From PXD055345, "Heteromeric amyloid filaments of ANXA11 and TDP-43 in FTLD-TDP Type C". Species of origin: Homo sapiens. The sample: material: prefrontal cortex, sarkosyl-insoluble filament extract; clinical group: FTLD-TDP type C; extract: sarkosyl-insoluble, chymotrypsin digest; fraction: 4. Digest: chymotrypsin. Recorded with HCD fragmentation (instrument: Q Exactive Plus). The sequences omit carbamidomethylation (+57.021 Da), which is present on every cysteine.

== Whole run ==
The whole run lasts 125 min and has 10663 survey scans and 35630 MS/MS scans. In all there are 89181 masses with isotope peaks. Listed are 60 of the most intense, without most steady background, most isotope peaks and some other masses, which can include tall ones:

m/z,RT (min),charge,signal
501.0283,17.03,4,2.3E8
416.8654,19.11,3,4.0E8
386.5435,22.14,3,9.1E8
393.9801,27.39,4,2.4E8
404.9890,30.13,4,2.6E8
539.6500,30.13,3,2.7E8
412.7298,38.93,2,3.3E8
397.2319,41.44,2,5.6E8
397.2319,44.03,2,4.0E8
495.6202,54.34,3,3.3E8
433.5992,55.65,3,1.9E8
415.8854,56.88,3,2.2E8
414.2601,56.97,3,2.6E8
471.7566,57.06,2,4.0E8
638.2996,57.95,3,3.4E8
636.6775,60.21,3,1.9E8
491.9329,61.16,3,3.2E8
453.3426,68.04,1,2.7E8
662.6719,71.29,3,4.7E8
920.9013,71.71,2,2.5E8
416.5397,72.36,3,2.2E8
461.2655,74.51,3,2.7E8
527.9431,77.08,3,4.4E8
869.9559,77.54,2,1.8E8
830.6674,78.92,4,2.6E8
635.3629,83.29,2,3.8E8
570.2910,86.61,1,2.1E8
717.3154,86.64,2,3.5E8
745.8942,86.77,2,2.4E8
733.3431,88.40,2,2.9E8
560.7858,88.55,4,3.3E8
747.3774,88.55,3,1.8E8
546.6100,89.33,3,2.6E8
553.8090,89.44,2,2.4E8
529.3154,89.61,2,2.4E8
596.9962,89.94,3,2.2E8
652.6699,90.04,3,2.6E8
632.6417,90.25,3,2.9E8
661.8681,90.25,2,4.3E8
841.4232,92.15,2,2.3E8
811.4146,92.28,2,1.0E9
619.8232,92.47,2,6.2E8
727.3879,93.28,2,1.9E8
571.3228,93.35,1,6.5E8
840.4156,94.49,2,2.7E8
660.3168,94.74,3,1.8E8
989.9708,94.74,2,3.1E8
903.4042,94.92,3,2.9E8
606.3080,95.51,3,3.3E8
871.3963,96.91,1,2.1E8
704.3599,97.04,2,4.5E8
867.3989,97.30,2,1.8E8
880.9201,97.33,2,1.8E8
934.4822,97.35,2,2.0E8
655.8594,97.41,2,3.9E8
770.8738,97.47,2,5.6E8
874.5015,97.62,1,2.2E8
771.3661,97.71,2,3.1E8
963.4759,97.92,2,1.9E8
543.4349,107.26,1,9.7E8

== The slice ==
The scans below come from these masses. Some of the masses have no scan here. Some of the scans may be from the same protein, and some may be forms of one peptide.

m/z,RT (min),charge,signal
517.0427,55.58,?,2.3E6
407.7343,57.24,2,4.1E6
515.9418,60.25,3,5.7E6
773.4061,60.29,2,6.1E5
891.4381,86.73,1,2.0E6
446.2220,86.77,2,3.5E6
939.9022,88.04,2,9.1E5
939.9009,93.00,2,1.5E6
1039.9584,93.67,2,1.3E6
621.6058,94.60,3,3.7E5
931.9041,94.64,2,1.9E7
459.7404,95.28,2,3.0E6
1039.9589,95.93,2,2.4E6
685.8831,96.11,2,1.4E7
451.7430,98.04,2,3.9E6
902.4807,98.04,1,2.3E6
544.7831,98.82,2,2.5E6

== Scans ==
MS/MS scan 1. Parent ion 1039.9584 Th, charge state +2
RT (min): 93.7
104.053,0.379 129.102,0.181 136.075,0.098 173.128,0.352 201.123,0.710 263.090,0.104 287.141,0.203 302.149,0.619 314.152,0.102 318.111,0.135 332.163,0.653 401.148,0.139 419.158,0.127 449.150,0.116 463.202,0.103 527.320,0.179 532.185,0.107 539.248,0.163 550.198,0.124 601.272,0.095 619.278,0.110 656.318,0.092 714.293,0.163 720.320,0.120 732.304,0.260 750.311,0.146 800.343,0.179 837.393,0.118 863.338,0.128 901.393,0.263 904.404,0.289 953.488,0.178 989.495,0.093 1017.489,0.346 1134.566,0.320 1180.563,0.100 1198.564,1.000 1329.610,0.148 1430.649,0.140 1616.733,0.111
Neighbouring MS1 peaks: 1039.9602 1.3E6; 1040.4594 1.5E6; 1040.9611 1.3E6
Peak annotations: 104.053: immonium M, 136.075: immonium Y, 173.128: a2, 201.123: b2, 314.152: b3-H2O, 318.111: int. MGE, 332.163: b3, 419.158: int. MGET, 449.150: int. MMGE, 463.202: b4, 527.320: int. PSITK, 732.304: b7-H2O, 750.311: b7, 800.343: y6, 837.393: y7-CH4SO, 863.338: b8-H2O, 901.393: y7, 1134.566: y10-CH4SO, 1180.563: y10-H2O, 1198.564: y10, 1329.610: y11, 1430.649: y12, 1616.733: y14
Proposed sequence: SLMMGETMPSITKDM[Oxidation]DLY
Match probability: 90%
Protein: Methylmalonate-semialdehyde/malonate-semialdehyde dehydrogenase [acylating], mitochondrial (ALDH6A1, Q02252)

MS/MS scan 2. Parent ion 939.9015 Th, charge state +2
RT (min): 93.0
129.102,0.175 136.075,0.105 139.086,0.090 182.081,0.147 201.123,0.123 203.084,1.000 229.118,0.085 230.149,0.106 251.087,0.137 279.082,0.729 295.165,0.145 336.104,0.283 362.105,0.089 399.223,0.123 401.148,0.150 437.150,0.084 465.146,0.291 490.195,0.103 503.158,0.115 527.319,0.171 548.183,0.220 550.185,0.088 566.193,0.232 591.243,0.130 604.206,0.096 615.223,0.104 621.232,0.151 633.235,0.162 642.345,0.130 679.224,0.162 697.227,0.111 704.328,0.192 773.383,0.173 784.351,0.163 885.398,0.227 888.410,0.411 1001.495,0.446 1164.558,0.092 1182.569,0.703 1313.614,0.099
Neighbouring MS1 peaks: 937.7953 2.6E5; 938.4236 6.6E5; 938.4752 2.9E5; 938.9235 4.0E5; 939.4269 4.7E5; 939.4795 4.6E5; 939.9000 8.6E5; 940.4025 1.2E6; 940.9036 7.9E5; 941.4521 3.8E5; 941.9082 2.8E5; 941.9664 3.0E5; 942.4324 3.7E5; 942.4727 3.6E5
Peak annotations: 136.075: immonium Y, 182.081: y1, 201.123: int. SI, 229.118: int. DL, 230.149: int. TK, 251.087: a2, 279.082: b2, 295.165: y2, 336.104: b3, 399.223: int. PSIT, 401.148: b4-CH4SO, 437.150: a4, 465.146: b4, 490.195: int. KDMD, 527.319: int. PSITK, 548.183: b5-H2O, 566.193: b5, 633.235: b6-CH4SO, 642.345: int. PSITKD, 679.224: b6-H2O, 697.227: b6, 784.351: y6, 885.398: y7, 1164.558: y10-H2O, 1182.569: y10, 1313.614: y11
Proposed sequence: M[Oxidation]MGETMPSITKDMDLY
Match probability: 60%
Not ruled out: MM[Oxidation]GETMPSITKDMDLY (40%)
Protein: Methylmalonate-semialdehyde/malonate-semialdehyde dehydrogenase [acylating], mitochondrial (ALDH6A1, Q02252)

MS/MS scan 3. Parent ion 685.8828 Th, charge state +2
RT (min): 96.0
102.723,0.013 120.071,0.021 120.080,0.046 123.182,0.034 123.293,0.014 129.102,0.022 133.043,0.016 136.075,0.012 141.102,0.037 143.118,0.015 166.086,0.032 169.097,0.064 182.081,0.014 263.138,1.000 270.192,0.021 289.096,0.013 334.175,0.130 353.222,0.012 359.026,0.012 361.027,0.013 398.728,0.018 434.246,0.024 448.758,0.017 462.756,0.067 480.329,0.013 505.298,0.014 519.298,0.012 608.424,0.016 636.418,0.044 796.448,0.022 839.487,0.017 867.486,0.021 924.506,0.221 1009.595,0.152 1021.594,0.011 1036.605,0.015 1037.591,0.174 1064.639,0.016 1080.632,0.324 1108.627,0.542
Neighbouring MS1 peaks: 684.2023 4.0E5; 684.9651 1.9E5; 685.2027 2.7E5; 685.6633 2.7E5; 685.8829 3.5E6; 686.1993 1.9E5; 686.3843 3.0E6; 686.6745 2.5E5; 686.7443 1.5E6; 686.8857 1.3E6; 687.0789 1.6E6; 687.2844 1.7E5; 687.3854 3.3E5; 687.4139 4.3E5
Peak annotations: 120.080: immonium F, 133.043: immonium C(cam), 141.102: int. AP-CO, 166.086: y1, 169.097: int. AP, 263.138: y2, 270.192: b2, 289.096: int. CAG, 334.175: y3, 398.728: b7++, 434.246: b8++, 462.756: b9++, 480.329: b4, 519.298: b10++, 608.424: a6, 636.418: b6, 796.448: b7, 839.487: a8, 867.486: b8, 924.506: b9, 1009.595: a10, 1037.591: b10, 1080.632: a11, 1108.627: b11
Proposed sequence: RLPLGVCAGIAPF
Match probability: 99%
Protein: Methylmalonate-semialdehyde/malonate-semialdehyde dehydrogenase [acylating], mitochondrial (ALDH6A1, Q02252)

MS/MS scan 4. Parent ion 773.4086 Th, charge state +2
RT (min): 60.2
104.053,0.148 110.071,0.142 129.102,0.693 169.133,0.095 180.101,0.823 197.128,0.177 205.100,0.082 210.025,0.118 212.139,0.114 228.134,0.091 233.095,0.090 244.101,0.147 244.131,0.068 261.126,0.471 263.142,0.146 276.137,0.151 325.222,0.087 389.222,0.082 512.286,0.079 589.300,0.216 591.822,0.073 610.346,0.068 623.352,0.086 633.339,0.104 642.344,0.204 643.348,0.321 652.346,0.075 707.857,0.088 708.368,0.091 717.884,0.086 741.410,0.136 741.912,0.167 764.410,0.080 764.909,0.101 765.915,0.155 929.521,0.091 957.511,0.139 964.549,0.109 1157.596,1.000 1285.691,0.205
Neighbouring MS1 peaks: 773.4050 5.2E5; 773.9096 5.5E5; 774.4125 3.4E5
Peak annotations: 104.053: immonium M, 197.128: b2-CH4SO, 205.100: int. TM-CO, 233.095: int. TM, 261.126: b2, 263.142: y2, 276.137: int. M[Oxidation]K, 325.222: b3-CH4SO, 389.222: b3, 589.300: y6, 591.822: b11++, 633.339: b12-H2O++, 642.344: b12++, 643.348: y12++, 707.857: b13++, 741.410: p-CH4SO++, 741.912: p-CH4SO++ isotope, 764.410: p-H2O++, 764.909: p-H2O++ isotope, 929.521: a8, 957.511: b8, 1157.596: y11, 1285.691: y12
Proposed sequence: LM[Oxidation]KPSERVPGATML
Match probability: 90%
Protein: Methylmalonate-semialdehyde/malonate-semialdehyde dehydrogenase [acylating], mitochondrial (ALDH6A1, Q02252)

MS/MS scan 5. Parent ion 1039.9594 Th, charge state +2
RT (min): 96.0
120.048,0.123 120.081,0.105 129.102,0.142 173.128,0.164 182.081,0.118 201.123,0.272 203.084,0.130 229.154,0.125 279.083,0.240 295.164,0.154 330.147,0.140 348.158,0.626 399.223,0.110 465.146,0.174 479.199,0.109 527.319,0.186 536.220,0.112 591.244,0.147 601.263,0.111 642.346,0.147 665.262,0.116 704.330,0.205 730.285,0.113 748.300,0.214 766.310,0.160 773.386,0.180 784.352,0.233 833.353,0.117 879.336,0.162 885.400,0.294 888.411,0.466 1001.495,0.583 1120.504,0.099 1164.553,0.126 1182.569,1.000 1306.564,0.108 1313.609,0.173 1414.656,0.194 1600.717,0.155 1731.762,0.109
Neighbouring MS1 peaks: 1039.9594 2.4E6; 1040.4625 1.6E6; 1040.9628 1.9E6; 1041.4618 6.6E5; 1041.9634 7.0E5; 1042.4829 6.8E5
Peak annotations: 173.128: a2, 182.081: y1, 201.123: b2, 279.083: int. M[Oxidation]M, 295.164: y2, 330.147: b3-H2O, 348.158: b3, 399.223: int. PSIT, 465.146: int. M[Oxidation]MGE, 479.199: b4, 527.319: int. PSITK, 536.220: b5, 601.263: b6-CH4SO, 642.346: int. PSITKD, 665.262: b6, 748.300: b7-H2O, 766.310: b7, 784.352: y6, 833.353: b8-CH4SO, 879.336: b8-H2O, 885.400: y7, 1164.553: y10-H2O, 1182.569: y10, 1313.609: y11, 1414.656: y12, 1600.717: y14, 1731.762: y15
Proposed sequence: SLM[Oxidation]MGETMPSITKDMDLY
Match probability: 99%
Protein: Methylmalonate-semialdehyde/malonate-semialdehyde dehydrogenase [acylating], mitochondrial (ALDH6A1, Q02252)

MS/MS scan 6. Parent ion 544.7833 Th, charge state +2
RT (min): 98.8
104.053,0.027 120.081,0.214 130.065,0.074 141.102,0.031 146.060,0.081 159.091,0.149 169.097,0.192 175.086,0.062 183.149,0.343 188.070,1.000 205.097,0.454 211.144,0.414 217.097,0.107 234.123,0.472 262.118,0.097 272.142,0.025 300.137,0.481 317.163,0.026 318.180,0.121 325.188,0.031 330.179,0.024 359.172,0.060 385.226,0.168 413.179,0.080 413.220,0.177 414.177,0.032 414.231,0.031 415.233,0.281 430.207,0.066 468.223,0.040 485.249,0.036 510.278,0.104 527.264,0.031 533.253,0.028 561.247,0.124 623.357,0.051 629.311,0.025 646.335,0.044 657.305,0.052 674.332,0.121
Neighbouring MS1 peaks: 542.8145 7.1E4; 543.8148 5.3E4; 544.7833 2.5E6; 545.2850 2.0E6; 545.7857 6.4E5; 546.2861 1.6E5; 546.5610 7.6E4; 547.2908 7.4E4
Peak annotations: 104.053: immonium M, 120.081: immonium F, 159.091: immonium W, 205.097: y1, 234.123: a2, 262.118: b2, 300.137: int. PAM, 318.180: y2, 359.172: b3, 413.179: b4-NH3, 413.220: int. PAMI, 415.233: y3, 430.207: b4, 533.253: a5, 561.247: b5, 623.357: int. PAMIPL, 646.335: a6, 657.305: b6-NH3, 674.332: b6
Proposed sequence: NFPAMIPLW
Match probability: 99%
Protein: Methylmalonate-semialdehyde/malonate-semialdehyde dehydrogenase [acylating], mitochondrial (ALDH6A1, Q02252)

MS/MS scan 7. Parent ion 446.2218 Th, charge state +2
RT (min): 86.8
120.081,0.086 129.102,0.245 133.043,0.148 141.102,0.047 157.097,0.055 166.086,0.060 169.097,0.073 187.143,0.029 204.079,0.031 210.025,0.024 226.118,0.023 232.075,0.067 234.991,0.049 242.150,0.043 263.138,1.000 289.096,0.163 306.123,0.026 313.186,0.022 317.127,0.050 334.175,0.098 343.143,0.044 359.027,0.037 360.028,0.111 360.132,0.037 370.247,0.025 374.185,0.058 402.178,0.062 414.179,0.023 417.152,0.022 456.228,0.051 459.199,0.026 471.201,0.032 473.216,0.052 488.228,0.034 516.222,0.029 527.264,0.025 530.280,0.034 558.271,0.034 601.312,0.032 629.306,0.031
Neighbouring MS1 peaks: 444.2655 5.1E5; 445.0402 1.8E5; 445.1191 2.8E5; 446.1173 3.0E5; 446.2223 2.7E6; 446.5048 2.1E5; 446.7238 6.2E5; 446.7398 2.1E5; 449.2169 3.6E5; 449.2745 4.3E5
Compared with scan 3, the neutral mass is about 479.32 Da lighter. The peaks in common include scan 3's y1, y2 and y3. Shifted by that mass: scan 3's b6 to 157.097 (b2 here), b7 to 317.127 (b3 here), b10 to 558.271 (b6 here), b11 to 629.306 (b7 here).
Peak annotations: 120.081: immonium F, 129.102: a2, 133.043: immonium C(cam), 141.102: int. AP-CO, 157.097: b2, 166.086: y1, 169.097: int. AP, 204.079: int. CA-CO, 232.075: int. CA, 242.150: int. AGI, 263.138: y2, 289.096: int. CAG, 313.186: int. AGIA, 317.127: b3, 334.175: y3, 402.178: int. CAGI, 558.271: b6, 601.312: a7, 629.306: b7
Proposed sequence: GVCAGIAPF
Match probability: 85%
Not ruled out: other (15%)
Protein: Methylmalonate-semialdehyde/malonate-semialdehyde dehydrogenase [acylating], mitochondrial (ALDH6A1, Q02252)

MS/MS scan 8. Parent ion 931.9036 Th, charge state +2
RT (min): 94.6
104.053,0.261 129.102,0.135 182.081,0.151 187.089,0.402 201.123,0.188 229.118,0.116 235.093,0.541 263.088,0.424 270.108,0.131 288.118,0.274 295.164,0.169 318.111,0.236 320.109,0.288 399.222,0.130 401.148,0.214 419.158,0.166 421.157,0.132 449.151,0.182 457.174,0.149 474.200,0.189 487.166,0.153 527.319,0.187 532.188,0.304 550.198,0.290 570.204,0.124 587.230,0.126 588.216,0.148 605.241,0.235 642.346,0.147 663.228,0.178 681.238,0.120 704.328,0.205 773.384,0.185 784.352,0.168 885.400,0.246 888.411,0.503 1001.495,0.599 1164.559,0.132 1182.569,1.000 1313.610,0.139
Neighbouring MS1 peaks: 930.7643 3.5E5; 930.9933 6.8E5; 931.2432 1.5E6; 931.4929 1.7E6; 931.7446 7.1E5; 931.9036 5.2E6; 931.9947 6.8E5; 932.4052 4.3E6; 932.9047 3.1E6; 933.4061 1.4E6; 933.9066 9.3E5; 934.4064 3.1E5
Relative to scan 5, the neutral mass is about 216.11 Da lighter. The peaks in common include scan 5's y1, y2, y6, y7, y10 and y11. Moved by the same mass: that scan's b4 to 263.088 (b2 here), b5 to 320.109 (b3 here), b6 to 449.151 (b4 here), b7 to 550.198 (b5 here).
Peak annotations: 104.053: immonium M, 182.081: y1, 201.123: int. SI, 229.118: int. DL, 235.093: a2, 263.088: b2, 270.108: int. GET-H2O, 288.118: int. GET, 295.164: y2, 318.111: int. MGE, 320.109: b3, 399.222: int. PSIT, 419.158: int. MGET, 421.157: a4, 449.151: b4, 527.319: int. PSITK, 532.188: b5-H2O, 550.198: b5, 642.346: int. PSITKD, 663.228: b6-H2O, 681.238: b6, 784.352: y6, 885.400: y7, 1164.559: y10-H2O, 1182.569: y10, 1313.610: y11
Proposed sequence: MMGETMPSITKDMDLY
Match probability: 99%
Protein: Methylmalonate-semialdehyde/malonate-semialdehyde dehydrogenase [acylating], mitochondrial (ALDH6A1, Q02252)

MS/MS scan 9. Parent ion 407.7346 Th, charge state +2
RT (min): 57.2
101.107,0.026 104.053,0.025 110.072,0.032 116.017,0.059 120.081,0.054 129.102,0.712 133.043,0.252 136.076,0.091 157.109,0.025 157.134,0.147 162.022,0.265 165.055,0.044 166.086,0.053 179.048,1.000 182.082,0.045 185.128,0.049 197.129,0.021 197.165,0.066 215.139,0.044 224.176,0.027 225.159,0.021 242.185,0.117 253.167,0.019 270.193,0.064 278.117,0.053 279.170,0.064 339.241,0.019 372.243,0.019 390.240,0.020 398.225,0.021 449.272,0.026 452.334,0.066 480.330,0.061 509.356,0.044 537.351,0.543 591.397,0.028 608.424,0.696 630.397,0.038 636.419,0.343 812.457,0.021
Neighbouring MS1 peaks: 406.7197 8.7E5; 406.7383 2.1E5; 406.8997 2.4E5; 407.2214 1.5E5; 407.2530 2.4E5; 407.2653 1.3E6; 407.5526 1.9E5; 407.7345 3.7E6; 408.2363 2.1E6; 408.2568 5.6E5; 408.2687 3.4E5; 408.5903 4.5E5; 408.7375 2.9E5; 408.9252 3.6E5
Compared with scan 3, the neutral mass is about 556.30 Da lighter. Shared peaks include that scan's b2, b4 and b6.
Peak annotations: 133.043: immonium C(cam), 179.048: y1, 253.167: b2-NH3, 270.193: b2, 278.117: y2, 452.334: a4, 480.330: b4, 509.356: a5, 537.351: b5, 608.424: a6, 636.419: b6
Proposed sequence: RLPLGVC
Match probability: 99%
Protein: Methylmalonate-semialdehyde/malonate-semialdehyde dehydrogenase [acylating], mitochondrial (ALDH6A1, Q02252)

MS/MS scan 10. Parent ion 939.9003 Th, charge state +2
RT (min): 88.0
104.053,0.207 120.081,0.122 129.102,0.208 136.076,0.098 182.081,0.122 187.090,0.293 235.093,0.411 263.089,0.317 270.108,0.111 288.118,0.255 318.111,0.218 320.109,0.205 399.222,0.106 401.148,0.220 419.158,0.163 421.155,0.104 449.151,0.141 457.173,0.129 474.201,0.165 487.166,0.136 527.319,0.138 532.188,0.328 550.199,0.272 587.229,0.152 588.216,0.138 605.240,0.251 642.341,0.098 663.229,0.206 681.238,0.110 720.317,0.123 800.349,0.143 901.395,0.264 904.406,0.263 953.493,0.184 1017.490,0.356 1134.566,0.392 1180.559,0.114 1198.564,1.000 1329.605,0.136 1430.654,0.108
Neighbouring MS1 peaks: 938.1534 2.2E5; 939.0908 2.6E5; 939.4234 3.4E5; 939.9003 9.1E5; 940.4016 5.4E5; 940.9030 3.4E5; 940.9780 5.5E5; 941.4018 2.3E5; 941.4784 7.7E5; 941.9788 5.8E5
Against scan 8, the neutral mass is about 15.99 Da heavier. The peaks in common include scan 8's b2, b3, b4, b5, b6 and y1. Moved by the same mass: that scan's y6 to 800.349, y7 to 901.395, y10 to 1198.564, y11 to 1329.605.
Peak annotations: 104.053: immonium M, 136.076: immonium Y, 182.081: y1, 235.093: a2, 263.089: b2, 270.108: int. GET-H2O, 288.118: int. GET, 318.111: int. MGE, 320.109: b3, 399.222: int. PSIT, 419.158: int. MGET, 421.155: a4, 449.151: b4, 527.319: int. PSITK, 532.188: b5-H2O, 550.199: b5, 642.341: int. PSITKD, 663.229: b6-H2O, 681.238: b6, 800.349: y6, 901.395: y7, 1134.566: y10-CH4SO, 1180.559: y10-H2O, 1198.564: y10, 1329.605: y11, 1430.654: y12
Proposed sequence: MMGETMPSITKDM[Oxidation]DLY
Match probability: 99%
Protein: Methylmalonate-semialdehyde/malonate-semialdehyde dehydrogenase [acylating], mitochondrial (ALDH6A1, Q02252)

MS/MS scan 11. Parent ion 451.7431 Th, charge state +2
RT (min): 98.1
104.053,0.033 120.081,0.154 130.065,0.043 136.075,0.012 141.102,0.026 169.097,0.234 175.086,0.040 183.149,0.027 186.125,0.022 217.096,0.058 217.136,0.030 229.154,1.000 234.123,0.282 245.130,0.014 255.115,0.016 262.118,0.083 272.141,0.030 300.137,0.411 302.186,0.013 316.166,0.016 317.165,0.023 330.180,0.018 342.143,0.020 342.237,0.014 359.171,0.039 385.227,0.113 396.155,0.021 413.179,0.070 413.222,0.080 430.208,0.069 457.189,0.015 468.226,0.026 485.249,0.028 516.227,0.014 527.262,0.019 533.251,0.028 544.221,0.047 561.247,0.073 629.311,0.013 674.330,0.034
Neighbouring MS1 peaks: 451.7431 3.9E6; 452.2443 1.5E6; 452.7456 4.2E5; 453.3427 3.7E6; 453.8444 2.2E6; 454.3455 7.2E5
Relative to scan 6, this peptide measures about 186.08 Da lighter. The peaks in common include scan 6's b2, b3, b4, b5 and b6. Shifted by that mass: that scan's y3 to 229.154 (y2 here).
Peak annotations: 104.053: immonium M, 120.081: immonium F, 141.102: int. PA-CO, 169.097: int. PA, 229.154: y2, 234.123: a2, 245.130: int. FP, 262.118: b2, 300.137: int. PAM, 316.166: int. FPA, 342.143: b3-NH3, 342.237: y3, 359.171: b3, 413.179: b4-NH3, 413.222: int. PAMI, 430.208: b4, 533.251: a5, 544.221: b5-NH3, 561.247: b5, 674.330: b6
Proposed sequence: NFPAMIPL
Match probability: 99%
Protein: Methylmalonate-semialdehyde/malonate-semialdehyde dehydrogenase [acylating], mitochondrial (ALDH6A1, Q02252)

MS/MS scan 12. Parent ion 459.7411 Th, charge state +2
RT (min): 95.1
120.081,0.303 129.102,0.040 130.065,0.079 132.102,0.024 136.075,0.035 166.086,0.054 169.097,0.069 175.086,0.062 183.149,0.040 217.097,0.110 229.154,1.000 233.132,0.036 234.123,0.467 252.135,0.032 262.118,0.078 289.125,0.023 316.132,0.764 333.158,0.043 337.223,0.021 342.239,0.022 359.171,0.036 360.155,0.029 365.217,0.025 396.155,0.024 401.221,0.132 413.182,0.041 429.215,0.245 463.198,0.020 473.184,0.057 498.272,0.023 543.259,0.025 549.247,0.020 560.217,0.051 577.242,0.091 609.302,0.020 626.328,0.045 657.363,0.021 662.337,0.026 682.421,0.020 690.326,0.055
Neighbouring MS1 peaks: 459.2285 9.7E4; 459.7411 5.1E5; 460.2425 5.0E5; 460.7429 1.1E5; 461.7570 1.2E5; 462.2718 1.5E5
Relative to scan 11, the neutral mass is about 16.00 Da heavier. The peaks in common include that scan's b2, b3, y2 and y3. Moved by the same mass: that scan's b5 to 577.242, b6 to 690.326.
Peak annotations: 120.081: immonium F, 132.102: y1, 169.097: int. PA, 229.154: y2, 234.123: a2, 262.118: b2, 316.132: int. PAM[Oxidation], 342.239: y3, 359.171: b3, 413.182: b4-NH3, 429.215: int. PAM[Oxidation]I, 463.198: int. FPAM[Oxidation], 549.247: a5, 560.217: b5-NH3, 577.242: b5, 626.328: b6-CH4SO, 657.363: y6, 662.337: a6, 690.326: b6
Proposed sequence: NFPAM[Oxidation]IPL
Match probability: 99%
Protein: Methylmalonate-semialdehyde/malonate-semialdehyde dehydrogenase [acylating], mitochondrial (ALDH6A1, Q02252)

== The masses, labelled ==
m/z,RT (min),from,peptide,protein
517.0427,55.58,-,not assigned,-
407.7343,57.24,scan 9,RLPLGVC,ALDH6A1
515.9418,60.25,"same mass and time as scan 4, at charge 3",LM[Oxidation]KPSERVPGATML,ALDH6A1
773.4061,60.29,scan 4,LM[Oxidation]KPSERVPGATML,ALDH6A1
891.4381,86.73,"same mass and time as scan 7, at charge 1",GVCAGIAPF,ALDH6A1
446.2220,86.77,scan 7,GVCAGIAPF,ALDH6A1
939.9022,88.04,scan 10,MMGETMPSITKDM[Oxidation]DLY,ALDH6A1
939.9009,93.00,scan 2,M[Oxidation]MGETMPSITKDMDLY (site uncertain),ALDH6A1
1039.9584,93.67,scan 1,SLMMGETMPSITKDM[Oxidation]DLY,ALDH6A1
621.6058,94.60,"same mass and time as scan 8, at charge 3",MMGETMPSITKDMDLY,ALDH6A1
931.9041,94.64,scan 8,MMGETMPSITKDMDLY,ALDH6A1
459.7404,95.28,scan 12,NFPAM[Oxidation]IPL,ALDH6A1
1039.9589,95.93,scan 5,SLM[Oxidation]MGETMPSITKDMDLY,ALDH6A1
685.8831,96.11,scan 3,RLPLGVCAGIAPF,ALDH6A1
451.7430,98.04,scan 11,NFPAMIPL,ALDH6A1
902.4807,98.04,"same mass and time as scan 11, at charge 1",NFPAMIPL,ALDH6A1
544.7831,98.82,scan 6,NFPAMIPLW,ALDH6A1

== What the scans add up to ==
- Scans 1, 2, 3, 4, 5, 6, 7, 8, 9, 10, 11 and 12: 8 peptides of Methylmalonate-semialdehyde/malonate-semialdehyde dehydrogenase [acylating], mitochondrial (ALDH6A1, Q02252). These scans cover residues 153-170, 173-194 and 207-220 of its 535 residues.